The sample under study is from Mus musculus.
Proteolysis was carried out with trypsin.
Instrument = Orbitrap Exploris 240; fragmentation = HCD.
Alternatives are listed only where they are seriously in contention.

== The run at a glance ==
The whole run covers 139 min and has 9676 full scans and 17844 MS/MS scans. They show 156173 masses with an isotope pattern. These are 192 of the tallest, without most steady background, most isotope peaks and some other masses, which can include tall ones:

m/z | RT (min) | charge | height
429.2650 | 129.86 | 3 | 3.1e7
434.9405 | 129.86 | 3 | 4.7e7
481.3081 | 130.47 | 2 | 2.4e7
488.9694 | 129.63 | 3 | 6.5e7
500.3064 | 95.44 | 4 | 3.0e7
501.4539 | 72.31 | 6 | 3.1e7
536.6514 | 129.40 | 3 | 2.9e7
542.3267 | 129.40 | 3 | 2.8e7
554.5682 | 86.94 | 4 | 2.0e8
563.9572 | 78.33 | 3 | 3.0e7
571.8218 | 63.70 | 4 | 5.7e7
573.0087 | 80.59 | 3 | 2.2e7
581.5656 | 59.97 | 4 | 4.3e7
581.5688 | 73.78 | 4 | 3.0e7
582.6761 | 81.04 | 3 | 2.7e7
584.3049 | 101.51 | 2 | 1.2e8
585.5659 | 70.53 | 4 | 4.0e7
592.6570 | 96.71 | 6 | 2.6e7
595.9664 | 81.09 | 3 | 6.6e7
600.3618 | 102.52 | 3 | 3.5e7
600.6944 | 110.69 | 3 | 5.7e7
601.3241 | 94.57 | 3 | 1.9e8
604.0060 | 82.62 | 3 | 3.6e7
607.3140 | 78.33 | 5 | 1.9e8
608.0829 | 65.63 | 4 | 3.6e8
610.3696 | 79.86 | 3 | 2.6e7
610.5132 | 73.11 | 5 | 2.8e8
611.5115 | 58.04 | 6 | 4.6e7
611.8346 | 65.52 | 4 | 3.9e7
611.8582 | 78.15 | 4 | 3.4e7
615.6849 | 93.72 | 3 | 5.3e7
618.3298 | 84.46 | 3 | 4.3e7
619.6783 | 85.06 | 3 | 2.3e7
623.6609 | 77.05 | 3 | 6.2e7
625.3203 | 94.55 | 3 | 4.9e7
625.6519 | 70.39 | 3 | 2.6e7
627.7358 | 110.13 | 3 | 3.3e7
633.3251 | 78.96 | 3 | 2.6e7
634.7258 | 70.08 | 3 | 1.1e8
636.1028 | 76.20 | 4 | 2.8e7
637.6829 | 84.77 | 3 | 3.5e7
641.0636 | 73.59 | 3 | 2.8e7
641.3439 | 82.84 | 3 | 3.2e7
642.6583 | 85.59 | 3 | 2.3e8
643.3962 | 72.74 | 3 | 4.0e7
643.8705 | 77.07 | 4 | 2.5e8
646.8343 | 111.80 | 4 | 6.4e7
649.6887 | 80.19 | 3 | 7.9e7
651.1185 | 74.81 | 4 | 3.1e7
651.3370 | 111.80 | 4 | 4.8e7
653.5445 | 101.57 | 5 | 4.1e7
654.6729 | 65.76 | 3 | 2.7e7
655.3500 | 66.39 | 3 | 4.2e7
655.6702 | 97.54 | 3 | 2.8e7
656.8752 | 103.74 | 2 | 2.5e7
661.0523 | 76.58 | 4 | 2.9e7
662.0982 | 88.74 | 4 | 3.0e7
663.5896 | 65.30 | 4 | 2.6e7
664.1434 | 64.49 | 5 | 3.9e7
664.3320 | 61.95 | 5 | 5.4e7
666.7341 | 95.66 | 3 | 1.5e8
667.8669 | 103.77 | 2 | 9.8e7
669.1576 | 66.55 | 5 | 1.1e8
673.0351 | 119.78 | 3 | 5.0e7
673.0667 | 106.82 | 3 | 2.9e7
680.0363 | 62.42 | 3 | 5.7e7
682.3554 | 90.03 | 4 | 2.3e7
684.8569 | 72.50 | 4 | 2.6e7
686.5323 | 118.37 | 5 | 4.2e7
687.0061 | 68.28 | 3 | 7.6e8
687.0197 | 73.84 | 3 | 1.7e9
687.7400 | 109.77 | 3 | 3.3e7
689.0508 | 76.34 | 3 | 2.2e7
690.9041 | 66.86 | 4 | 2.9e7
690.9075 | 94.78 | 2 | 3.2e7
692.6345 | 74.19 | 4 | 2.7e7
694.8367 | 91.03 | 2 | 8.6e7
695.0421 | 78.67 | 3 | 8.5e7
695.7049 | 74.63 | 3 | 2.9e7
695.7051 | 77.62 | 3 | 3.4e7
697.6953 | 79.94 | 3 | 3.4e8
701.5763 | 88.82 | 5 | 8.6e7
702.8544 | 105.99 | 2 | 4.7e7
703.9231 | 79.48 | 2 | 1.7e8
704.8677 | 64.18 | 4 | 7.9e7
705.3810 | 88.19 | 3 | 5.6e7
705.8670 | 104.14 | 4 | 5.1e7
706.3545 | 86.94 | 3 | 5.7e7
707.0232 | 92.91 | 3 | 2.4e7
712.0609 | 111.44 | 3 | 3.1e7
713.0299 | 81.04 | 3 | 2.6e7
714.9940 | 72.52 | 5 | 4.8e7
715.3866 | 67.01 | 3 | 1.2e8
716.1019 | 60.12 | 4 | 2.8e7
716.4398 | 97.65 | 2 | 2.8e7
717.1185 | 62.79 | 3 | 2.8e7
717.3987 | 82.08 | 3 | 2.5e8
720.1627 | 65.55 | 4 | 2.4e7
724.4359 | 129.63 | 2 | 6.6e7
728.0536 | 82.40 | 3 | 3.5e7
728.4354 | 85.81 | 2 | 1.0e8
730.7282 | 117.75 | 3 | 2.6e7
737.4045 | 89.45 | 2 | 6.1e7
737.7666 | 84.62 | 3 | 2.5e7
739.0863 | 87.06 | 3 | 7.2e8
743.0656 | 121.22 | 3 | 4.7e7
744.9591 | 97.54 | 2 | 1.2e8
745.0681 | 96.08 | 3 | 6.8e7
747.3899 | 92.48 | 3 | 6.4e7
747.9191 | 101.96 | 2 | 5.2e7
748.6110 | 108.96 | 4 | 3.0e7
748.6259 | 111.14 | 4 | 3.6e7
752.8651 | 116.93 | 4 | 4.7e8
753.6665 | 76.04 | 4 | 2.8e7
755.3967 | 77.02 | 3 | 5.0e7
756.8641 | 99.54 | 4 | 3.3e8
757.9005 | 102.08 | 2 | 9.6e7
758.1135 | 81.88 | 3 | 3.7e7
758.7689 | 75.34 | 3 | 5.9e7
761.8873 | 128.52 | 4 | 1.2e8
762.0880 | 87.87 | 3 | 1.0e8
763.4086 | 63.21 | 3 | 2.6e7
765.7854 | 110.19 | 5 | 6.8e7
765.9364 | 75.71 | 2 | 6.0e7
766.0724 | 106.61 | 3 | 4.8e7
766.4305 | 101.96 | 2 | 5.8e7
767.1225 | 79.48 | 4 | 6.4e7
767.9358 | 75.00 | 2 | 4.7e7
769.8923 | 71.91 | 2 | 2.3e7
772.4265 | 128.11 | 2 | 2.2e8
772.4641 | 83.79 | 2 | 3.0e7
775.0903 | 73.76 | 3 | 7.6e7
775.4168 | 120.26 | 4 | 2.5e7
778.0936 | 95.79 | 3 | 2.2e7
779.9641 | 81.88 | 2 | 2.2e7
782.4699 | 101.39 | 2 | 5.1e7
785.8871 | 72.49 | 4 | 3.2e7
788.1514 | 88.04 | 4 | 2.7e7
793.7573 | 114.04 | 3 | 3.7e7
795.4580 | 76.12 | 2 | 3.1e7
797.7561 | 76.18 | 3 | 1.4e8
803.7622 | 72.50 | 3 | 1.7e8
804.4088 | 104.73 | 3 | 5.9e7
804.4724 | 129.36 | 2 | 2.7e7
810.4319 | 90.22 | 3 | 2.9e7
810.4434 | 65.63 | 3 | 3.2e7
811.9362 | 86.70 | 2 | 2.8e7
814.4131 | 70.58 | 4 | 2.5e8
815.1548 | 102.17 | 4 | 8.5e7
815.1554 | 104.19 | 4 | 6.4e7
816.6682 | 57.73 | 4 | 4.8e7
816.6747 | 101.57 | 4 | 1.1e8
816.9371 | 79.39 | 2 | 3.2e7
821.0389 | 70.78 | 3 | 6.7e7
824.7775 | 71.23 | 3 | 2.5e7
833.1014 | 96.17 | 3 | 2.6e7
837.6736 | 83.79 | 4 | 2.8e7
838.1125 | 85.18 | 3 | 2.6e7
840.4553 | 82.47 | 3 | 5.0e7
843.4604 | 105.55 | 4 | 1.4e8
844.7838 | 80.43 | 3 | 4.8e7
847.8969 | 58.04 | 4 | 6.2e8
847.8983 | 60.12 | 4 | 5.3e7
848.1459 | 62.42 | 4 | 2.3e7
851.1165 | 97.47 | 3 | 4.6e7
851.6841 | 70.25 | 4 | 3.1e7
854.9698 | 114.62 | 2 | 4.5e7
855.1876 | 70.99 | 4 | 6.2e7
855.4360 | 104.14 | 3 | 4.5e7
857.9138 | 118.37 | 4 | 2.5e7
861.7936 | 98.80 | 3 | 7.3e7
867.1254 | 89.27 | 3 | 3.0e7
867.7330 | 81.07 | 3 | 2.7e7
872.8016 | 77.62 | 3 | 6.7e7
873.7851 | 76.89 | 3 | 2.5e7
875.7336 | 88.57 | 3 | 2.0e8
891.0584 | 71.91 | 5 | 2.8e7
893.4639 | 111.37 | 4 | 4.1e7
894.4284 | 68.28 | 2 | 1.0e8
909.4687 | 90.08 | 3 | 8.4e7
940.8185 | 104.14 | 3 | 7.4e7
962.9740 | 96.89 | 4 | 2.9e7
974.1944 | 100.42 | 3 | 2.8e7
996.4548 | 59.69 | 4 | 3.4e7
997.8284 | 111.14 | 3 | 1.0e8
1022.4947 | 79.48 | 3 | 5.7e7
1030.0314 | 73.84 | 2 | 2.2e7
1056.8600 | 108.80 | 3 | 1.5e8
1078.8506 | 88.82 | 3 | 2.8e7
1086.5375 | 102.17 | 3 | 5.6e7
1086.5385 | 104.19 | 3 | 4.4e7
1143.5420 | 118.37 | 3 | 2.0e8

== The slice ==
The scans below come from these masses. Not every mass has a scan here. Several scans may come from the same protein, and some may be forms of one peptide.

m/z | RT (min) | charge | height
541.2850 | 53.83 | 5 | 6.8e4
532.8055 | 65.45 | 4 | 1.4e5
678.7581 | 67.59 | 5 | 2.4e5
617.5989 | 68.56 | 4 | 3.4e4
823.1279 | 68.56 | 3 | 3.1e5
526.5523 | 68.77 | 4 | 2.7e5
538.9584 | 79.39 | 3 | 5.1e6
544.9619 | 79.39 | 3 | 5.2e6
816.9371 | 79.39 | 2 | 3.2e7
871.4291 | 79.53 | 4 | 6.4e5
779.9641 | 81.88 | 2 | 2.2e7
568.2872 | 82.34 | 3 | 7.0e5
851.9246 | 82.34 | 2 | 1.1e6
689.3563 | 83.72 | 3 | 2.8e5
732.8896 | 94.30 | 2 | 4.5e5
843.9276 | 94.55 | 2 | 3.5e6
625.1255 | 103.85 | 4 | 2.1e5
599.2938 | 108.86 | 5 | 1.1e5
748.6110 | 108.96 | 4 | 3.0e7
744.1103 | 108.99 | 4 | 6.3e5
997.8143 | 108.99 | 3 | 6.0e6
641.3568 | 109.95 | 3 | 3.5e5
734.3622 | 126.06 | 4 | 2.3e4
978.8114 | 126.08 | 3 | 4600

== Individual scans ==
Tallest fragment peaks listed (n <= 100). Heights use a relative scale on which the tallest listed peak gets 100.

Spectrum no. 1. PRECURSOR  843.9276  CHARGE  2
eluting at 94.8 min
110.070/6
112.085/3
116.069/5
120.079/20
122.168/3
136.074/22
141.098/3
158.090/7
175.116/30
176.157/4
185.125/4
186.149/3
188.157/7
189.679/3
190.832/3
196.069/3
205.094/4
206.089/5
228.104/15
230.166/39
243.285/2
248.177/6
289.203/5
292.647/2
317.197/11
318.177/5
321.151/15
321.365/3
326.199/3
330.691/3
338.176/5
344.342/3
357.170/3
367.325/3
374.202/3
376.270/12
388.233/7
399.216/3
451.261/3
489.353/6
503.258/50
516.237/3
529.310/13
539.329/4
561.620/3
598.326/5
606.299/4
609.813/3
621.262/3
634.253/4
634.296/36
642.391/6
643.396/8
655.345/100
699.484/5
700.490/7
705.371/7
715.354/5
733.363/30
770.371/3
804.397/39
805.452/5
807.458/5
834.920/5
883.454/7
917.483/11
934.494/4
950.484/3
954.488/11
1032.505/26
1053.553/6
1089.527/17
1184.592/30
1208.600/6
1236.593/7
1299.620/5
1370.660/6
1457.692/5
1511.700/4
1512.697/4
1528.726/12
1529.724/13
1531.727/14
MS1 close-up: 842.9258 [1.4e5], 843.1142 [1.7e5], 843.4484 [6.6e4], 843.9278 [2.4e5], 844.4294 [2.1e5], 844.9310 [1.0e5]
Identified fragments: y1 +R 175.116, y2 +Y 338.176, y3 +L 451.261, y4 +F 598.326, y5 +G 655.345, y6 +D 770.371, y7 +L 883.454, y8 +A 954.488, y9 +V 1053.553, y10 +M 1184.592, y11 +D 1299.620, y12 +A 1370.660, b1 +[+229.1629]-S 317.197, b2 +A 388.233, b3 +D 503.258, b4 +M 634.296, b5 +V 733.363, b6 +A 804.397, b7 +L 917.483, b8 +D 1032.505, b9 +G 1089.527, b10 +F 1236.593, y1-NH3 158.090, y2-NH3 321.151, b5-H2O 715.354, a1 289.203, a4 606.299, a5 705.371, a10 1208.600, prec-H2O(2+) 834.920, int(AL) 185.125, int(GF) 205.094, int(GFL) 318.177, int(ALDG) 357.170, int(VALD) 399.216, imm. R-NH3 112.085, imm. F 120.079, imm. Y 136.074, tag ion 230.166
Peptide: [+229.1629]-SADMVALDGFLYR
Confidence in the match: high, 99%
Likely co-fragmented peptide: [+229.1629]-AIDIYEQVGTSAM[+15.9949]DSPLLK[+229.1629], 3+, precursor 842.45. Ions: y1 376.270, y2 489.353, b3 529.310, b4 642.391, y4 699.484, b5 805.452, b6 934.494

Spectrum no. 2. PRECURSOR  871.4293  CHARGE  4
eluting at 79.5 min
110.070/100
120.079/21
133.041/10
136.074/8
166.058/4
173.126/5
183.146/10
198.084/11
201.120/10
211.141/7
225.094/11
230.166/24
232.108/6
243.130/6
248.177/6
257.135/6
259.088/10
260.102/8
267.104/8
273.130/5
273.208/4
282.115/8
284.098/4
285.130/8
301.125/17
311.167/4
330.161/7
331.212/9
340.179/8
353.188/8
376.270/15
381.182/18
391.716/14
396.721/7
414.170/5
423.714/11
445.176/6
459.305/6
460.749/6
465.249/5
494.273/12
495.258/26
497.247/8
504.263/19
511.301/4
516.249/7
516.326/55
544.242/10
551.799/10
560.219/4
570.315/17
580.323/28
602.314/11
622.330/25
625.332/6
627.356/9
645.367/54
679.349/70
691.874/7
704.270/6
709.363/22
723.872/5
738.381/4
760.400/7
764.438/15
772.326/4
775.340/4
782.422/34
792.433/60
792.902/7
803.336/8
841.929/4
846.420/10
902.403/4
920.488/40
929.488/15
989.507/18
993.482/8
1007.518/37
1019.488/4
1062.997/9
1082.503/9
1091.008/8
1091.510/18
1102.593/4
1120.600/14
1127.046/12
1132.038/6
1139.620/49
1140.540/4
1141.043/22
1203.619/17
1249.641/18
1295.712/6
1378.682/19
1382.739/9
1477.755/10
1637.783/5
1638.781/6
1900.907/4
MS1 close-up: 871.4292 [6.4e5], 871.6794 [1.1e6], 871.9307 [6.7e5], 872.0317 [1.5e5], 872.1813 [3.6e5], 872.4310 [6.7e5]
Identified fragments: y1 +K[+229.1629] 376.270, y3 +GM[+15.9949] 580.323, y4 +E 709.363, y5 +H 846.420, y5(2+) 423.714, y6 +F 993.482, y6(2+) 497.247, y8 +PI 1203.619, y8(2+) 602.314, y11(2+) +SGV 723.872, b1 +[+229.1629]-T 331.212, b2 +Y 494.273, b3 +Q 622.330, b4 +G 679.349, b5 +L 792.433, b6 +Q 920.488, b7 +S 1007.518, b8 +L 1120.600, b9 +E 1249.641, b10 +E 1378.682, b11 +V 1477.755, b12 +C[+57.0215] 1637.783, b17(2+) 1091.008, b18(2+) +V 1140.540, y2-CH4SO 459.305, y3-CH4SO 516.326, y4-CH4SO 645.367, y5-CH4SO 782.422, y5-CH4SO(2+) 391.716, y6-CH4SO 929.488, y6-CH4SO(2+) 465.249, y8-CH4SO 1139.620, y8-CH4SO(2+) 570.315, y10-CH4SO 1295.712, y11-CH4SO 1382.739, y11-CH4SO(2+) 691.874, b7-H2O 989.507, b8-H2O 1102.593, b17-NH3(2+) 1082.503, b18-NH3(2+) 1132.038, a5 764.438, int(SL-CO) 173.126, int(PI-CO) 183.146, int(SL) 201.120, int(PI) 211.141, int(HS) 225.094, int(VC[+57.0215]-CO) 232.108, int(LE) 243.130, int(FH-CO) 257.135, int(EE) 259.088, int(VC[+57.0215]) 260.102, int(HE) 267.104, int(YH-CO) 273.130, int(HSG) 282.115, int(FH) 285.130, int(YH) 301.125, int(SLE) 330.161, int(HSGV) 381.182, int(FHE) 414.170, int(YHSG) 445.176, int(C[+57.0215]VYH) 560.219, imm. H 110.070, imm. F 120.079, imm. C(cam) 133.041, imm. Y 136.074, tag ion 230.166, b17(2+)+i 1091.510, b12+i 1638.781
Peptide: [+229.1629]-TYQGLQSLEEVC[+57.0215]VYHSGVPIFHEGM[+15.9949]K[+229.1629]
Confidence in the match: high, 99%

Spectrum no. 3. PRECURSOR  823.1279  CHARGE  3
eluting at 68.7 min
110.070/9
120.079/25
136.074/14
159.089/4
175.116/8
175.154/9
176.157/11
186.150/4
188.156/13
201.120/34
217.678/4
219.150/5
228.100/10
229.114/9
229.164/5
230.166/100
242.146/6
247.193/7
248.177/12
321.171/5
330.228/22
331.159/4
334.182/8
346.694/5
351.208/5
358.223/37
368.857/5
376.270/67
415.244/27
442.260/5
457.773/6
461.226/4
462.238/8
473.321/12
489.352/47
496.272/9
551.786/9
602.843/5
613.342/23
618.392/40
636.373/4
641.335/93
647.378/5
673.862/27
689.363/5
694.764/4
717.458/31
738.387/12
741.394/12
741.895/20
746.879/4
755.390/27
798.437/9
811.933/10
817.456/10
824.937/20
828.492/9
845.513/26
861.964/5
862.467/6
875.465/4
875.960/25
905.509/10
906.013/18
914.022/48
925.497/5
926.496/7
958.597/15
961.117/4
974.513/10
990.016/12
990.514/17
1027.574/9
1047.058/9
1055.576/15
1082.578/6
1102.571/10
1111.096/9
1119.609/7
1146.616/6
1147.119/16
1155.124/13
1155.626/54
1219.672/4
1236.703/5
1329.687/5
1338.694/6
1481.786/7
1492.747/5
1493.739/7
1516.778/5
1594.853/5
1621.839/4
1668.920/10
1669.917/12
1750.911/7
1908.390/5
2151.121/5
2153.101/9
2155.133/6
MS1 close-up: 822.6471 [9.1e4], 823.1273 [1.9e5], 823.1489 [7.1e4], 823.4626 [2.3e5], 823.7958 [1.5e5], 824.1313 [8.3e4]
Identified fragments: y1 +K[+229.1629] 376.270, y2 +L 489.352, y3 +E 618.392, y4 +V 717.458, y5 +Q 845.513, y6 +I 958.597, y13(2+) 914.022, y16(2+) +GPE 1055.576, b1 +[+229.1629]-Q 358.223, b2 +G 415.244, b4 +PE 641.335, b5 +P 738.387, b7(2+) +PR 496.272, b10(2+) +QLN 673.862, b11(2+) +Y 755.390, b12(2+) +I 811.933, b13 +Q 1750.911, b13(2+) 875.960, b14(2+) +V 925.497, b15(2+) +E 990.016, y5-NH3 828.492, y13-NH3(2+) 905.509, y16-NH3(2+) 1047.058, b7-NH3 974.513, b8-NH3 1102.571, b8-NH3(2+) 551.786, b10-NH3 1329.687, b11-NH3 1492.747, b11-NH3(2+) 746.879, a1 330.228, a4 613.342, prec-NH3(3+) 817.456, int(VE-CO) 201.120, int(VE) 229.114, int(QL) 242.146, int(PPR) 351.208, imm. Y 136.074, tag ion 230.166, y13-NH3(2+)+i 906.013, b15(2+)+i 990.514, b11-NH3+i 1493.739
Peptide: [+229.1629]-QGPEPPRQLNYIQVELK[+229.1629]
Confidence in the match: high, 99%

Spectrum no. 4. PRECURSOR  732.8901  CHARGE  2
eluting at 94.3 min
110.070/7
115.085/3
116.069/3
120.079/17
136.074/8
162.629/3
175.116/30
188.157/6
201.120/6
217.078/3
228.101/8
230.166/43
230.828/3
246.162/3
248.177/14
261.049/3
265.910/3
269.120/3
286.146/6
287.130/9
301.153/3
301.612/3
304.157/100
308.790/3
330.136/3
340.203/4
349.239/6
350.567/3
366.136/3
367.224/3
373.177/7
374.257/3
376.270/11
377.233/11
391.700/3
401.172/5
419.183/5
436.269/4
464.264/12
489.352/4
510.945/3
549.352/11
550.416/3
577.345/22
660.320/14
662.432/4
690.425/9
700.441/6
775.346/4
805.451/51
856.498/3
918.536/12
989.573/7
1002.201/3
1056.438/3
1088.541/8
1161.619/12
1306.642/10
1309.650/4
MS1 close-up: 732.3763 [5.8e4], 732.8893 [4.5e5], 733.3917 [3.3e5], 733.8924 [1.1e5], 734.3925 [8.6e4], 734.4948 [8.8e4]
Identified fragments: y1 +R 175.116, y2 +E 304.157, y3 +N[+0.9840] 419.183, y6 +LAG 660.320, y7 +D 775.346, y10 +SLI 1088.541, b1 +[+229.1629]-F 377.233, b2 +S 464.264, b3 +L 577.345, b4 +I 690.425, b5 +D 805.451, b6 +L 918.536, b7 +A 989.573, b9 +GN[+0.9840] 1161.619, y2-H2O 286.146, y2-NH3 287.130, y3-H2O 401.172, a1 349.239, a2 436.269, a3 549.352, a4 662.432, int(SL) 201.120, imm. F 120.079, tag ion 230.166
Peptide: [+229.1629]-FSLIDLAGN[+0.9840]ER
Confidence in the match: high, 99%

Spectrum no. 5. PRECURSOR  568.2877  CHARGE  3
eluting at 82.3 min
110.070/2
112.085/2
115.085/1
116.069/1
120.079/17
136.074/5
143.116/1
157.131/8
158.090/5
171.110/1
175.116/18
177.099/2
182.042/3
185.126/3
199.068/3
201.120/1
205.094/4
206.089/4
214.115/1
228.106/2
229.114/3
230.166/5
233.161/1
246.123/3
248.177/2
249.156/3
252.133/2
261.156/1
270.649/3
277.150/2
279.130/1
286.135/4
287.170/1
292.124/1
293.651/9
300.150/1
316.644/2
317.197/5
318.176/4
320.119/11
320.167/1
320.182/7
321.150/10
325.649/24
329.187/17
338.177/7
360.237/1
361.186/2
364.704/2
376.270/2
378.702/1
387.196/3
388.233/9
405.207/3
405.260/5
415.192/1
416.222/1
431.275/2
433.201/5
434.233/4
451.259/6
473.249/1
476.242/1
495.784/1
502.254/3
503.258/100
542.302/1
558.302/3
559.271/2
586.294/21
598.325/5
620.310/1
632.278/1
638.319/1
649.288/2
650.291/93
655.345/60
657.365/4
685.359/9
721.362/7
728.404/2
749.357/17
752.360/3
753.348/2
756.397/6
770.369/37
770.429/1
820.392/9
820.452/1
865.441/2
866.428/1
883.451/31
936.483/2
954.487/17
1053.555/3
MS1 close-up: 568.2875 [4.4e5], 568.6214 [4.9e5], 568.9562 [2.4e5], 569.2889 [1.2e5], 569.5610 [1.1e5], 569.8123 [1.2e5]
Against scan 1, the neutral mass is about 16.00 Da heavier. Shared peaks include scan 1's y2, y3, y4, y5, y6, y7, y8 and y9. Shifted by that mass: scan 1's b4 to 650.291, b5 to 749.357, b6 to 820.392.
Identified fragments: y1 +R 175.116, y2 +Y 338.177, y3 +L 451.259, y4 +F 598.325, y5 +G 655.345, y6 +D 770.369, y7 +L 883.451, y8 +A 954.487, y9 +V 1053.555, b1 +[+229.1629]-S 317.197, b2 +A 388.233, b3 +D 503.258, b4 +M[+15.9949] 650.291, b5 +V 749.357, b6 +A 820.392, y1-NH3 158.090, y2-H2O 320.167, y2-NH3 321.150, y3-NH3 434.233, y5-NH3 638.319, y6-H2O 752.360, y6-NH3 753.348, y7-H2O 865.441, y7-NH3 866.428, y8-H2O 936.483, b4-CH4SO 586.294, b4-H2O 632.278, b5-CH4SO 685.359, b6-CH4SO 756.397, a2 360.237, a5 721.362, int(VA-CO) 143.116, int(AL-CO) 157.131, int(VA) 171.110, int(GF-CO) 177.099, int(AL) 185.126, int(LD-CO) 201.120, int(GF) 205.094, int(LD) 229.114, int(FL-CO) 233.161, int(LY-CO) 249.156, int(FL) 261.156, int(LY) 277.150, int(LDG) 286.135, int(ALD) 300.150, int(GFL) 318.176, int(DGF) 320.119, int(LDGF) 433.201, imm. R-NH3 112.085, imm. F 120.079, imm. Y 136.074, tag ion 230.166
Peptide: [+229.1629]-SADM[+15.9949]VALDGFLYR
Confidence in the match: high, 99%

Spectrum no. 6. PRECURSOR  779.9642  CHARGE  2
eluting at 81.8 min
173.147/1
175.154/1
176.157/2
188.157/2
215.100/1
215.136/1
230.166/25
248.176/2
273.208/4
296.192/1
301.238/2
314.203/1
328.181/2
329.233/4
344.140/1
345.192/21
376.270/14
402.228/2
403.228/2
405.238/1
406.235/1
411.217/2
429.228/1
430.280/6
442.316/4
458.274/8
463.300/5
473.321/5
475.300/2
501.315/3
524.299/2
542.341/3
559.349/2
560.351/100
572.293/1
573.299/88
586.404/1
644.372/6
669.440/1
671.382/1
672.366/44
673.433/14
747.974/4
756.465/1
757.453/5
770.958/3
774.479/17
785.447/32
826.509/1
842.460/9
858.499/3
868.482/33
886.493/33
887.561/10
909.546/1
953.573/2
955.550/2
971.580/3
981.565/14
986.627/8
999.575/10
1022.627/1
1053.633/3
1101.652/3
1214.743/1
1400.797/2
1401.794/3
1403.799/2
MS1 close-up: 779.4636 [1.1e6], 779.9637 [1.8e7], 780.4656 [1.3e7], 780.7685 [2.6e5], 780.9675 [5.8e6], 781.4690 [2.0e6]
Identified fragments: y1 +K[+229.1629] 376.270, y2 +S 463.300, y3 +P 560.351, y4 +I 673.433, y5 +T 774.479, y6 +I 887.561, y7 +V 986.627, y8 +D 1101.652, y9 +L 1214.743, b1 +[+229.1629]-D 345.192, b2 +L 458.274, b3 +D 573.299, b4 +V 672.366, b5 +I 785.447, b6 +T 886.493, b7 +I 999.575, y3-H2O 542.341, y5-H2O 756.465, y5-NH3 757.453, b6-H2O 868.482, b7-H2O 981.565, a2 430.280, a4 644.372, a6 858.499, a7 971.580, prec-H2O(2+) 770.958, int(DV) 215.100, int(IT) 215.136, int(VIT-H2O) 296.192, int(VIT) 314.203, int(LDV) 328.181, int(DVIT) 429.228, tag ion 230.166
Peptide: [+229.1629]-DLDVITIPSK[+229.1629]
Confidence in the match: high, 99%

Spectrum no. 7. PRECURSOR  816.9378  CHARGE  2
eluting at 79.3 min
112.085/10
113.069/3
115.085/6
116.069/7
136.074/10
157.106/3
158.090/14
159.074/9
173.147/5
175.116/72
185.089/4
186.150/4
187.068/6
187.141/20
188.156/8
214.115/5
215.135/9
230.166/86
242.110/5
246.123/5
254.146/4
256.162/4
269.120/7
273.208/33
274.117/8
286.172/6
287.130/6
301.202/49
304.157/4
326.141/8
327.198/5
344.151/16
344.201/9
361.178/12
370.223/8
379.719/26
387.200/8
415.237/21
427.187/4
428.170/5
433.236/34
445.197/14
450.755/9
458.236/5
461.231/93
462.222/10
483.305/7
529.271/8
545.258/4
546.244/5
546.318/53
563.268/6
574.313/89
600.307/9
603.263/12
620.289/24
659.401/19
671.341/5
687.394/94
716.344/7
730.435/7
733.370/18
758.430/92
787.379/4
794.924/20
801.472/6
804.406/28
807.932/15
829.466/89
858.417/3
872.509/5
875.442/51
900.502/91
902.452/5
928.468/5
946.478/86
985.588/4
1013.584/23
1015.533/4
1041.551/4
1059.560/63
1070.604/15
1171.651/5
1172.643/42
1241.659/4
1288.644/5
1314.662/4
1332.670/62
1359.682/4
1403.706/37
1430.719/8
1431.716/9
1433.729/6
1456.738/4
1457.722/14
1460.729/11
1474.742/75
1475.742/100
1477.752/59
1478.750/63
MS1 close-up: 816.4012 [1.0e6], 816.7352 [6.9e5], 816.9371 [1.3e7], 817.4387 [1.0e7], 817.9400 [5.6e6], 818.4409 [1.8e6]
Identified fragments: y1 +R 175.116, y2 +E 304.157, y3 +G 361.178, y4 +T 462.222, y5 +T 563.268, y6 +G 620.289, y7 +L 733.370, y8 +A 804.406, y9 +A 875.442, y10 +A 946.478, y11 +L 1059.560, y12 +L 1172.643, y13 +C[+57.0215] 1332.670, b1 +[+229.1629]-A 301.202, b2 +C[+57.0215] 461.231, b3 +L 574.313, b4 +L 687.394, b5 +A 758.430, b6 +A 829.466, b7 +A 900.502, b8 +L 1013.584, b9 +G 1070.604, b10 +T 1171.651, y1-H2O 157.106, y1-NH3 158.090, y2-NH3 287.130, y3-NH3 344.151, y4-NH3 445.197, y5-H2O 545.258, y5-NH3 546.244, y6-NH3 603.263, y7-NH3 716.344, y8-NH3 787.379, y9-NH3 858.417, y10-H2O 928.468, y11-H2O 1041.551, y13-H2O 1314.662, a1 273.208, a2 433.236, a3 546.318, a4 659.401, a5 730.435, a6 801.472, a7 872.509, a8 985.588, prec-H2O(2+) 807.932, int(GT) 159.074, int(GE) 187.068, int(AAA) 214.115, int(C[+57.0215]L-CO) 246.123, int(LAA) 256.162, int(C[+57.0215]L) 274.117, int(LAAA) 327.198, int(C[+57.0215]LL) 387.200, int(C[+57.0215]LLA) 458.236, imm. R-NH3 112.085, tag ion 230.166
Peptide: [+229.1629]-AC[+57.0215]LLAAALGTTGER
Confidence in the match: high, 99%

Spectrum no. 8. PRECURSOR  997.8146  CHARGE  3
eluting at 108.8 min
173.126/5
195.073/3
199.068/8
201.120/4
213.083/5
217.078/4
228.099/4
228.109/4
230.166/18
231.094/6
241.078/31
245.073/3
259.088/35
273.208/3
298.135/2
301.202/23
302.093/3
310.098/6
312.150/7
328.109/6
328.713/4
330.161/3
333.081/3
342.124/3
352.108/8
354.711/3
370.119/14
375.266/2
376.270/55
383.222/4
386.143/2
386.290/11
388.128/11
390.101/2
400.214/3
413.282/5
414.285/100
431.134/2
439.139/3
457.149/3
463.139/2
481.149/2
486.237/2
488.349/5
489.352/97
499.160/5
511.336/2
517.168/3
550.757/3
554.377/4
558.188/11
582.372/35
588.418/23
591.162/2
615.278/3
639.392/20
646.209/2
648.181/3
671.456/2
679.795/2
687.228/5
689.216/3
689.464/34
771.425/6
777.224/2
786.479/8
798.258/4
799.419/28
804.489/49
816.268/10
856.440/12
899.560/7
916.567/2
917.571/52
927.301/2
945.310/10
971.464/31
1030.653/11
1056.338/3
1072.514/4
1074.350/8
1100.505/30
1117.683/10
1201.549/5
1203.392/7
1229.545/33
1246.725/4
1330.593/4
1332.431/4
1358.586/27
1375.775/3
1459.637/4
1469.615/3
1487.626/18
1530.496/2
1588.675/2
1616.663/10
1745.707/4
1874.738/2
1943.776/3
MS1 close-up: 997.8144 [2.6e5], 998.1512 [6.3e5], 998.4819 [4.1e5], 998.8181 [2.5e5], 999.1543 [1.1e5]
Identified fragments: y1 +K[+229.1629] 376.270, y2 +L 489.352, y3 +V 588.418, y4 +T 689.464, y5 +D 804.489, y6 +L 917.571, y7 +I 1030.653, y8 +S 1117.683, y9 +E 1246.725, y10 +E 1375.775, b1 +[+229.1629]-A 301.202, b2 +I 414.285, b3 +P 511.336, b4 +A 582.372, b5 +G 639.392, b6 +C[+57.0215] 799.419, b7 +G 856.440, b8 +D 971.464, b9 +E 1100.505, b10 +E 1229.545, b11 +E 1358.586, b12 +E 1487.626, b13 +E 1616.663, b14 +E 1745.707, b15 +E 1874.738, y4-H2O 671.456, y5-H2O 786.479, y6-H2O 899.560, b12-H2O 1469.615, b16-H2O 1943.776, a1 273.208, a2 386.290, a4 554.377, a6 771.425, a9 1072.514, a10 1201.549, a11 1330.593, a12 1459.637, a13 1588.675, int(SI-CO) 173.126, int(ES-H2O) 199.068, int(SI) 201.120, int(ES) 217.078, int(EE-CO) 231.094, int(EE-H2O) 241.078, int(DE) 245.073, int(EE) 259.088, int(GDE) 302.093, int(ESI-H2O) 312.150, int(ESI) 330.161, int(C[+57.0215]GD) 333.081, int(EEE-H2O) 370.119, int(PAGC[+57.0215]) 386.143, int(EEE) 388.128, int(GC[+57.0215]GD) 390.101, int(GDEE) 431.134, int(EEEE) 517.168, int(PAGC[+57.0215]GD) 558.188, tag ion 230.166
Peptide: [+229.1629]-AIPAGC[+57.0215]GDEEEEEEESILDTVLK[+229.1629]
Confidence in the match: high, 99%

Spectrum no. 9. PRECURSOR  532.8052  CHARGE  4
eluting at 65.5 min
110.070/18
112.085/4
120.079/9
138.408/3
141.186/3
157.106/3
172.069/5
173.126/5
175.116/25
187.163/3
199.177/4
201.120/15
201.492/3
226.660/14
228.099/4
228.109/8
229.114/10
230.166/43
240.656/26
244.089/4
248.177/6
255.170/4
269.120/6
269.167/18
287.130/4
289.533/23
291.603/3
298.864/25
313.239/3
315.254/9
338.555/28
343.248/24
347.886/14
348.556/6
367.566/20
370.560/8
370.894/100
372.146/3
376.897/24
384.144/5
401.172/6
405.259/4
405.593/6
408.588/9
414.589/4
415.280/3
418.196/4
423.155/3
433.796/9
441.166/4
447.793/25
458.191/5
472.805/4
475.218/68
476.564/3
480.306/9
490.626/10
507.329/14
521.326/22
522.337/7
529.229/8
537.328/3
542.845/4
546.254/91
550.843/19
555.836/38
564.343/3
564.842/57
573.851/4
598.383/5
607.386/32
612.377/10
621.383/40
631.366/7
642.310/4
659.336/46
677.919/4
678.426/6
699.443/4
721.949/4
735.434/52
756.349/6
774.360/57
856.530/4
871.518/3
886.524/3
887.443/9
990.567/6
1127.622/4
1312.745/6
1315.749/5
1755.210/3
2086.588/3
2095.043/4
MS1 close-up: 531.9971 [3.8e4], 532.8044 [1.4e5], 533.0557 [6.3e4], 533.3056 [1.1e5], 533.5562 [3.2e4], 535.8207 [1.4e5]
Identified fragments: y1 +R 175.116, y3 +NE 418.196, y4 +G 475.218, y5 +A 546.254, y6 +L 659.336, y7 +D 774.360, y8 +I 887.443, b1 +[+229.1629]-L 343.248, b2 +H 480.306, b2(2+) 240.656, b3 +G 537.328, b3(2+) 269.167, b4(2+) +K[+229.1629] 447.793, b4(3+) 298.864, b5(2+) +F 521.326, b5(3+) 347.886, b6(2+) +S 564.842, b6(3+) 376.897, b7(2+) +L 621.383, b7(3+) 414.589, b8(2+) +I 677.919, b9(2+) +D 735.434, b9(3+) 490.626, y1-H2O 157.106, y2-NH3 287.130, y3-NH3 401.172, y4-NH3 458.191, y5-NH3 529.229, y6-NH3 642.310, y7-H2O 756.349, b6-H2O(2+) 555.836, b7-H2O(2+) 612.377, a1 315.254, int(GN) 172.069, int(SL-CO) 173.126, int(SL) 201.120, int(ID) 229.114, int(NE) 244.089, int(AGNE) 372.146, int(GK[+229.1629]) 415.280, imm. H 110.070, imm. R-NH3 112.085, imm. F 120.079, tag ion 230.166, b8(2+)+i 678.426
Peptide: [+229.1629]-LHGK[+229.1629]FSLIDLAGNER
Confidence in the match: high, 99%

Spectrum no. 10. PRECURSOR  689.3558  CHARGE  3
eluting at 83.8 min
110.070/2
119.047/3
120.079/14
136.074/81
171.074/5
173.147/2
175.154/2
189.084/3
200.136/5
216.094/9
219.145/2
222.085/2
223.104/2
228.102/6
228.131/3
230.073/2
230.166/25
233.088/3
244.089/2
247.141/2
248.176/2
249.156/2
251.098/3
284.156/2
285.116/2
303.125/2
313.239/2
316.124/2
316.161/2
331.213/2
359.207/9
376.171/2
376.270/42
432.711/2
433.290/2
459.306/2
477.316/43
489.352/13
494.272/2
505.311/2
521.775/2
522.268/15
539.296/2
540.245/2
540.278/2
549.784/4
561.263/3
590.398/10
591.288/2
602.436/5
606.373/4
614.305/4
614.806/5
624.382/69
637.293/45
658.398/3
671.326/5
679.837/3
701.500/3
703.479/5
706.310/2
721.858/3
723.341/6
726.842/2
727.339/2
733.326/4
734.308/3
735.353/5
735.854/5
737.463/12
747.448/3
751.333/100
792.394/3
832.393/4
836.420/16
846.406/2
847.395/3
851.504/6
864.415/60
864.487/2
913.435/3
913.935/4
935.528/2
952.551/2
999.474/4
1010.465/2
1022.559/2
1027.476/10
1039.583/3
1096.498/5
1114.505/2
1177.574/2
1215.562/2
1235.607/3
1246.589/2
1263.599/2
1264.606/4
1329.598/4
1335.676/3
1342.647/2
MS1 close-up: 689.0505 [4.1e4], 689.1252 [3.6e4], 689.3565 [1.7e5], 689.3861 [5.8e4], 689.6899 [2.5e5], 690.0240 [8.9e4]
Identified fragments: y1 +K[+229.1629] 376.270, y2 +T 477.316, y3 +F 624.382, y4 +I 737.463, y5 +N 851.504, y6 +T 952.551, y7 +S 1039.583, b1 +[+229.1629]-E 359.207, b2 +Y 522.268, b3 +N[+0.9840] 637.293, b4 +N 751.333, b5 +I 864.415, b6 +Y 1027.476, b7 +S 1114.505, b8 +T 1215.562, b9 +N 1329.598, y2-H2O 459.306, y3-H2O 606.373, y6-NH3 935.528, y7-NH3 1022.559, b4-H2O 733.326, b4-NH3 734.308, b5-H2O 846.406, b5-NH3 847.395, b7-H2O 1096.498, a1 331.213, a2 494.272, a4 723.341, a5 836.420, int(ST-H2O) 171.074, int(ST) 189.084, int(NI-CO) 200.136, int(TN) 216.094, int(YS-CO) 223.104, int(NI) 228.131, int(N[+0.9840]N) 230.073, int(YS-H2O) 233.088, int(YS) 251.098, int(STN-H2O) 285.116, int(STN) 303.125, imm. F 120.079, imm. Y 136.074, tag ion 230.166
Peptide: [+229.1629]-EYN[+0.9840]NIYSTNIFTK[+229.1629]
Confidence in the match: high, 99%

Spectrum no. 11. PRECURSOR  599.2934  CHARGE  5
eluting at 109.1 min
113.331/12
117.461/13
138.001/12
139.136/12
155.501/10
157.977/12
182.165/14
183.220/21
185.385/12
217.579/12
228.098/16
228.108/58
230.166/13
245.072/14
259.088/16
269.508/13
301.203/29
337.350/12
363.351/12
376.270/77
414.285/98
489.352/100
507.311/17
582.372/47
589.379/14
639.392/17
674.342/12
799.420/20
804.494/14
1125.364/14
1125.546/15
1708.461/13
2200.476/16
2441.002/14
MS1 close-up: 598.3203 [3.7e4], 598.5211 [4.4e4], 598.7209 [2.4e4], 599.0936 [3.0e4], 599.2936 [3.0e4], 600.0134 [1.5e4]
Identified fragments: y1 +K[+229.1629] 376.270, y2 +L 489.352, y5 +DTV 804.494, b1 +[+229.1629]-A 301.203, b2 +I 414.285, b4 +PA 582.372, b5 +G 639.392, b6 +C[+57.0215] 799.420, int(DE) 245.072, int(EE) 259.088, tag ion 230.166
Peptide: [+229.1629]-AIPAGC[+57.0215]GDEEEEEEESILDTVLK[+229.1629] picked at isotope +1
Confidence in the match: fairly high, 90%

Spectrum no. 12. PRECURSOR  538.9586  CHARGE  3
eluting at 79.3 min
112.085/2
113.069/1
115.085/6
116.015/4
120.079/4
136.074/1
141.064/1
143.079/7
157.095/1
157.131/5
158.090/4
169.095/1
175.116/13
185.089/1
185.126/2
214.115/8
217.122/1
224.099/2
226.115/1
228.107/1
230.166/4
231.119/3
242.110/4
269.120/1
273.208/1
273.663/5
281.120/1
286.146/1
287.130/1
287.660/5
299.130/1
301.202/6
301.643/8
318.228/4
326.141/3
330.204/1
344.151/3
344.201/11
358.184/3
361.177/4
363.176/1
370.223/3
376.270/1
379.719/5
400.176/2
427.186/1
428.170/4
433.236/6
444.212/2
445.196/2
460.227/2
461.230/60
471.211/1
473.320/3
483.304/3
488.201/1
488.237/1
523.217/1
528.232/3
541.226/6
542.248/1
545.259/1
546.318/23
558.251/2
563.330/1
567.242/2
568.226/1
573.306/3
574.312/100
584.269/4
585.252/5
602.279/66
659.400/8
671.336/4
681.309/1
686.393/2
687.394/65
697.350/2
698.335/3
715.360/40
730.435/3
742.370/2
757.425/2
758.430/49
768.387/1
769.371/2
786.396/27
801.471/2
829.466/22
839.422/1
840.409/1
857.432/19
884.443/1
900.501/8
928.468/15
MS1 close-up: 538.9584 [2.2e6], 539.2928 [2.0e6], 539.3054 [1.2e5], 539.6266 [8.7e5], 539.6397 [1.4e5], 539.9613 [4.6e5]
Relative to scan 7, the neutral mass is about 18.01 Da lighter. Recurring here: scan 7's b2, b3, b4, b5, b6, b7, y1 and y3. Shifted by that mass: scan 7's y4 to 444.212, y5 to 545.259, y6 to 602.279, y7 to 715.360, y8 to 786.396.
Identified fragments: y1 +R 175.116, y3 +GE 361.177, y4 +T[-18.0106] 444.212, y5 +T 545.259, y6 +G 602.279, y6(2+) 301.643, y7 +L 715.360, y7(2+) 358.184, y8 +A 786.396, y9 +A 857.432, y10 +A 928.468, b1 +[+229.1629]-A 301.202, b2 +C[+57.0215] 461.230, b3 +L 574.312, b4 +L 687.394, b5 +A 758.430, b6 +A 829.466, b7 +A 900.501, y1-NH3 158.090, y2-H2O 286.146, y2-NH3 287.130, y3-NH3 344.151, y4-NH3 427.186, y5-NH3 528.232, y6-H2O 584.269, y6-NH3 585.252, y7-H2O 697.350, y7-NH3 698.335, y8-H2O 768.387, y8-NH3 769.371, y9-H2O 839.422, y9-NH3 840.409, a1 273.208, a2 433.236, a3 546.318, a4 659.400, a5 730.435, a6 801.471, int(T[-18.0106]G-CO) 113.069, int(AA-CO) 115.085, int(T[-18.0106]G) 141.064, int(AA) 143.079, int(TT[-18.0106]-CO) 157.095, int(LA-CO) 157.131, int(TT[-18.0106]) 185.089, int(LA) 185.126, int(AAA) 214.115, int(GTT[-18.0106]-H2O) 224.099, int(GTT[-18.0106]) 242.110, int(GTT[-18.0106]G) 299.130, imm. R-NH3 112.085, tag ion 230.166
Peptide: [+229.1629]-AC[+57.0215]LLAAALGTT[-18.0106]GER
Confidence in the match: medium, 65%
Also possible: [+229.1629]-AC[+57.0215]LLAAALGT[-18.0106]TGER - very low, 20%
These differ only in where the modification sits.

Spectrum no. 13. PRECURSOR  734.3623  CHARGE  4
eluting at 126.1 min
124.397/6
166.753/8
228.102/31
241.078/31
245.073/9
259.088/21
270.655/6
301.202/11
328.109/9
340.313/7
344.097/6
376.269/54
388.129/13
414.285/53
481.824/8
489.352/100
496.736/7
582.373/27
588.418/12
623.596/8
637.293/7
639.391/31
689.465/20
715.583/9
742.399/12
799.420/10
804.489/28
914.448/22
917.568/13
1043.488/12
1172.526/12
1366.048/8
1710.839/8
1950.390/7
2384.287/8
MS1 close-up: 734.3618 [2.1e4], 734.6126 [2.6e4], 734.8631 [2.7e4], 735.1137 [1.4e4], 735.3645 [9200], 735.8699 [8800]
Relative to scan 8, the neutral mass is about 57.00 Da lighter. Recurring here: scan 8's b4, b5, y1, y2, y3, y4, y5 and y6. Shifted by that mass: scan 8's b7 to 799.420, b8 to 914.448, b9 to 1043.488, b10 to 1172.526.
Identified fragments: y1 +K[+229.1629] 376.269, y2 +L 489.352, y3 +V 588.418, y4 +T 689.465, y5 +D 804.489, y6 +L 917.568, b1 +[+229.1629]-A 301.202, b2 +I 414.285, b4 +PA 582.373, b5 +G 639.391, b6 +C 742.399, b7 +G 799.420, b8 +D 914.448, b9 +E 1043.488, b10 +E 1172.526, int(EE-H2O) 241.078, int(DE) 245.073, int(EE) 259.088, int(EEE) 388.129
Peptide: [+229.1629]-AIPAGCGDEEEEEEESILDTVLK[+229.1629]
Confidence in the match: high, 99%

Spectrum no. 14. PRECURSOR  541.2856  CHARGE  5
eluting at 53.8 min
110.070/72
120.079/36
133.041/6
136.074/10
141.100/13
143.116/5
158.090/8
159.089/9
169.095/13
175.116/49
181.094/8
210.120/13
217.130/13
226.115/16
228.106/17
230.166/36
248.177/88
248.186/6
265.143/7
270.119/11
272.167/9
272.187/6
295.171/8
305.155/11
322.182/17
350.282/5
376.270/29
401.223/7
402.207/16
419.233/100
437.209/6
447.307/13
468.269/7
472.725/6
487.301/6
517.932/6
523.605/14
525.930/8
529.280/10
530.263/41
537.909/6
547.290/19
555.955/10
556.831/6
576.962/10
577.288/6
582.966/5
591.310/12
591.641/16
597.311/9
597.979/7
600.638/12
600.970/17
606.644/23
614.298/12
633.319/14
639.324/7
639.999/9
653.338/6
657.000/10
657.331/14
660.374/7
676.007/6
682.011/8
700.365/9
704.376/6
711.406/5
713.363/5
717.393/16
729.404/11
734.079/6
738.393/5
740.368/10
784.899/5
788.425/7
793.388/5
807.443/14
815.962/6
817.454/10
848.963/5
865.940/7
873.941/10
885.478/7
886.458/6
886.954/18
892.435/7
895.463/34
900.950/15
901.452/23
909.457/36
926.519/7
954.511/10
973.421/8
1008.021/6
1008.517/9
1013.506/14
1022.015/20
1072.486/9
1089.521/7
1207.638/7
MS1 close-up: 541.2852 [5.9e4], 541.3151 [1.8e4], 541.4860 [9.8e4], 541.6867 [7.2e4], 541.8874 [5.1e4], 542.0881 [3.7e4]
Identified fragments: y1 +R 175.116, y2 +F 322.182, y3 +P 419.233, y3(2+) 210.120, y4 +Q 547.290, y5 +L 660.374, y6 +G 717.393, y7 +A 788.425, y8 +P 885.478, y12 1207.638, y15(2+) +HLR 807.443, b7 1089.521, b13(2+) 873.941, b13(3+) 582.966, b14(2+) +A 909.457, b14(3+) 606.644, b17(2+) +PAG 1022.015, y1-NH3 158.090, y2-NH3 305.155, y3-H2O 401.223, y3-NH3 402.207, y4-H2O 529.280, y4-NH3 530.263, y6-NH3 700.365, b3-NH3 614.298, b6-NH3 973.421, b7-NH3 1072.486, b14-NH3(2+) 900.950, b17-NH3(2+) 1013.506, int(AP-CO) 141.100, int(AP) 169.095, int(QP) 226.115, imm. H 110.070, imm. F 120.079, imm. C(cam) 133.041, imm. W 159.089, tag ion 230.166, b14-NH3(2+)+i 901.452
Peptide: [+229.1629]-QWSQC[+57.0215]AVHLRPPGAPAGLQPFR
Confidence in the match: fairly high, 90%

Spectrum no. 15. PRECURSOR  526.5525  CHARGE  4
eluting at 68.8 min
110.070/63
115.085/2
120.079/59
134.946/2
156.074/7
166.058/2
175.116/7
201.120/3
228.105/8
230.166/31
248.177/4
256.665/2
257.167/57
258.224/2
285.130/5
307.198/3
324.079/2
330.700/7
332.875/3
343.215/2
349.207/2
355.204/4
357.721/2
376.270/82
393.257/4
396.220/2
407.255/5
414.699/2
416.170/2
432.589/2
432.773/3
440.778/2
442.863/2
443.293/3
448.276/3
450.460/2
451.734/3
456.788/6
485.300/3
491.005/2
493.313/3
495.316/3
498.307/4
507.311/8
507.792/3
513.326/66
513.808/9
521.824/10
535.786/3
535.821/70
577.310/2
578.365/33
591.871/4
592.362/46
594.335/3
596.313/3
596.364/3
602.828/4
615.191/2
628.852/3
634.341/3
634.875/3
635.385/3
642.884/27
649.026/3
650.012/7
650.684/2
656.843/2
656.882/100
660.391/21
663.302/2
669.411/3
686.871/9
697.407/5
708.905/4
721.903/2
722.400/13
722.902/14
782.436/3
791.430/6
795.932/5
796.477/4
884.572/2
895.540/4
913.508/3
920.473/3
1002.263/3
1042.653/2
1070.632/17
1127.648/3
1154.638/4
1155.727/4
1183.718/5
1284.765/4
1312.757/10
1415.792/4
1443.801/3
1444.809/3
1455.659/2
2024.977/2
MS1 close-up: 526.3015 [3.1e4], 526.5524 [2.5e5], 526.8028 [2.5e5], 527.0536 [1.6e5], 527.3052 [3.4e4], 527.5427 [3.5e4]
Identified fragments: y1 +K[+229.1629] 376.270, y2 +H 513.326, y2(2+) 257.167, y3 +F 660.391, y3(2+) 330.700, y4 +M 791.430, y4(2+) 396.220, y5 +E 920.473, y8(2+) +TGI 596.313, b3(2+) +[+229.1629]-NIR 307.198, b4(2+) +T 357.721, b5(2+) +V 407.255, b6(2+) +V 456.788, b7(2+) +T 507.311, b8 +G 1070.632, b8(2+) 535.821, b9 +I 1183.718, b9(2+) 592.362, b10 +E 1312.757, b10(2+) 656.882, b11 +M 1443.801, b11(2+) 722.400, b12(2+) +F 795.932, y2-H2O 495.316, y5-H2O(2+) 451.734, y10-NH3(2+) 686.871, b3-NH3 596.364, b4-NH3 697.407, b4-NH3(2+) 349.207, b5-NH3 796.477, b6-NH3 895.540, b6-NH3(2+) 448.276, b7-H2O(2+) 498.307, a9 1155.727, a10 1284.765, int(TV) 201.120, int(FH) 285.130, int(MFH) 416.170, imm. H 110.070, imm. F 120.079, tag ion 230.166, b11(2+)+i 722.902, b11+i 1444.809
Peptide: [+229.1629]-NIRTVVTGIEMFHK[+229.1629]
Confidence in the match: high, 99%

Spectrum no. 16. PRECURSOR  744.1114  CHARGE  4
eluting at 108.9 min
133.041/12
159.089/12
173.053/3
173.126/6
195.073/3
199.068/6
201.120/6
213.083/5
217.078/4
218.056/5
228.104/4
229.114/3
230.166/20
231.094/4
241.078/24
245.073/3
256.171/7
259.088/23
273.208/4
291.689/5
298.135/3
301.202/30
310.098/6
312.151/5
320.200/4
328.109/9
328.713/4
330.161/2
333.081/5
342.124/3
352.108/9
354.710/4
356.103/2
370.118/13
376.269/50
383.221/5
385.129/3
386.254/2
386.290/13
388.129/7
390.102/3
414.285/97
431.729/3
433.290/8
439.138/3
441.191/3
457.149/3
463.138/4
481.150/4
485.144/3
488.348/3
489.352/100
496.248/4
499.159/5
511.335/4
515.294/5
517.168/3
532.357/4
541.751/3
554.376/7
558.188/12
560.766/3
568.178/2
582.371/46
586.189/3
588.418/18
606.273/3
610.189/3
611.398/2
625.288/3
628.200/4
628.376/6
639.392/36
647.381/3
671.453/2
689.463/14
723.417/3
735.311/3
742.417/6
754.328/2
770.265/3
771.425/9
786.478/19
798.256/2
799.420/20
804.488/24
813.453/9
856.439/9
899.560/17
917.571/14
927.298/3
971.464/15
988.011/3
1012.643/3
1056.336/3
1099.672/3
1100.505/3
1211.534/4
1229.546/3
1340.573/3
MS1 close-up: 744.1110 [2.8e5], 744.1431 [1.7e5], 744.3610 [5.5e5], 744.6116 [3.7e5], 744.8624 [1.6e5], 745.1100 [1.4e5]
Identified fragments: y1 +K[+229.1629] 376.269, y2 +L 489.352, y3 +V 588.418, y4 +T 689.463, y5 +D 804.488, y6 +L 917.571, b1 +[+229.1629]-A 301.202, b2 +I 414.285, b3 +P 511.335, b4 +A 582.371, b5 +G 639.392, b6 +C[+57.0215] 799.420, b7 +G 856.439, b8 +D 971.464, b9 +E 1100.505, b10 +E[-18.0106] 1211.534, b11 +E 1340.573, y4-H2O 671.453, y5-H2O 786.478, y6-H2O 899.560, y7-H2O 1012.643, y8-H2O 1099.672, a1 273.208, a2 386.290, a4 554.376, a5 611.398, a6 771.425, int(GD) 173.053, int(SI-CO) 173.126, int(ES-H2O) 199.068, int(SI) 201.120, int(EE[-18.0106]-CO) 213.083, int(ES) 217.078, int(GC[+57.0215]) 218.056, int(LD) 229.114, int(EE-CO) 231.094, int(EE[-18.0106]) 241.078, int(DE) 245.073, int(EE) 259.088, int(ESI-H2O) 312.151, int(ESI) 330.161, int(C[+57.0215]GD) 333.081, int(EE[-18.0106]E-H2O) 352.108, int(DEE[-18.0106]) 356.103, int(EE[-18.0106]E) 370.118, int(EEE) 388.129, int(GC[+57.0215]GD) 390.102, int(DEE[-18.0106]E) 485.144, int(EE[-18.0106]EE) 499.159, int(EEEE) 517.168, int(PAGC[+57.0215]GD) 558.188, imm. C(cam) 133.041, tag ion 230.166
Peptide: [+229.1629]-AIPAGC[+57.0215]GDEE[-18.0106]EEEEESILDTVLK[+229.1629]
Confidence in the match: low, 40%
Also possible: [+229.1629]-AIPAGC[+57.0215]GDE[-18.0106]EEEEEESILDTVLK[+229.1629] - very low, 20%; [+229.1629]-AIPAGC[+57.0215]GDEEE[-18.0106]EEEESILDTVLK[+229.1629] - very low, 10%; [+229.1629]-AIPAGC[+57.0215]GDEEEEEEES[-18.0106]ILDTVLK[+229.1629] - very low, 10%
These differ only in where the modification sits.

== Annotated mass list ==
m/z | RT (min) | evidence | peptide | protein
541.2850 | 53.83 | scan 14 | [+229.1629]-QWSQC[+57.0215]AVHLRPPGAPAGLQPFR | Kbtbd11
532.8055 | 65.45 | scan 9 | [+229.1629]-LHGK[+229.1629]FSLIDLAGNER | Kif2a
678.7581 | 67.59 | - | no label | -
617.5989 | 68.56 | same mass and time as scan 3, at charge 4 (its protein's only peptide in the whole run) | [+229.1629]-QGPEPPRQLNYIQVELK[+229.1629] | Frs3 (rests on one peptide)
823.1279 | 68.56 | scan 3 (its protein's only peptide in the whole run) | [+229.1629]-QGPEPPRQLNYIQVELK[+229.1629] | Frs3 (rests on one peptide)
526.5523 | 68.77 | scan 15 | [+229.1629]-NIRTVVTGIEMFHK[+229.1629] | Tufm
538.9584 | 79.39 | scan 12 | [+229.1629]-AC[+57.0215]LLAAALGTT[-18.0106]GER (site uncertain) | Kbtbd11
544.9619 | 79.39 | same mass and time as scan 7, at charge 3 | [+229.1629]-AC[+57.0215]LLAAALGTTGER | Kbtbd11
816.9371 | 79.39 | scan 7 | [+229.1629]-AC[+57.0215]LLAAALGTTGER | Kbtbd11
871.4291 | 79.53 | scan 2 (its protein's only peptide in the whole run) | [+229.1629]-TYQGLQSLEEVC[+57.0215]VYHSGVPIFHEGM[+15.9949]K[+229.1629] | Chordc1 (rests on one peptide)
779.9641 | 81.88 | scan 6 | [+229.1629]-DLDVITIPSK[+229.1629] | Kif2a
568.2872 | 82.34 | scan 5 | [+229.1629]-SADM[+15.9949]VALDGFLYR | Kbtbd11
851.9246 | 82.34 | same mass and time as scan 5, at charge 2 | [+229.1629]-SADM[+15.9949]VALDGFLYR | Kbtbd11
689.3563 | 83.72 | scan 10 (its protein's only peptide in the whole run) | [+229.1629]-EYN[+0.9840]NIYSTNIFTK[+229.1629] | Arsb (rests on one peptide)
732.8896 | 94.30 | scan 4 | [+229.1629]-FSLIDLAGN[+0.9840]ER | Kif2a
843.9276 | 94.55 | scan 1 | [+229.1629]-SADMVALDGFLYR | Kbtbd11
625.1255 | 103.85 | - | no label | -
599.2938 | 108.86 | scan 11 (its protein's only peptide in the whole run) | [+229.1629]-AIPAGC[+57.0215]GDEEEEEEESILDTVLK[+229.1629] picked at isotope +1 | Cplx2 (rests on one peptide)
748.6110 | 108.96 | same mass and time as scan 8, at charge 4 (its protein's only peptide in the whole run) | [+229.1629]-AIPAGC[+57.0215]GDEEEEEEESILDTVLK[+229.1629] | Cplx2 (rests on one peptide)
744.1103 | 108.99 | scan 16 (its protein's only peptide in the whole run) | [+229.1629]-AIPAGC[+57.0215]GDEE[-18.0106]EEEEESILDTVLK[+229.1629] (only a guess) | Cplx2, if the peptide is right (rests on one peptide)
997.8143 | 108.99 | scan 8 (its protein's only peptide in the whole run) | [+229.1629]-AIPAGC[+57.0215]GDEEEEEEESILDTVLK[+229.1629] | Cplx2 (rests on one peptide)
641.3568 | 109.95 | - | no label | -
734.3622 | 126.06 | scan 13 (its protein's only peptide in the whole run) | [+229.1629]-AIPAGCGDEEEEEEESILDTVLK[+229.1629] | Cplx2 (rests on one peptide)
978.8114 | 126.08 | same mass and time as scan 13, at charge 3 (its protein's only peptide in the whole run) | [+229.1629]-AIPAGCGDEEEEEEESILDTVLK[+229.1629] | Cplx2 (rests on one peptide)

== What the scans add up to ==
- Scans 1, 5, 7, 12 and 14: 3 peptides of Kelch repeat and BTB domain-containing protein 11 (Kbtbd11, Q8BNW9). These scans cover residues 300-313, 498-510 and 541-562 of its 633 residues.
- Scans 4, 6 and 9: 3 peptides of Kinesin-like protein KIF2A (Kif2a, P28740). These scans cover residues 241-250 and 448-462 of its 705 residues.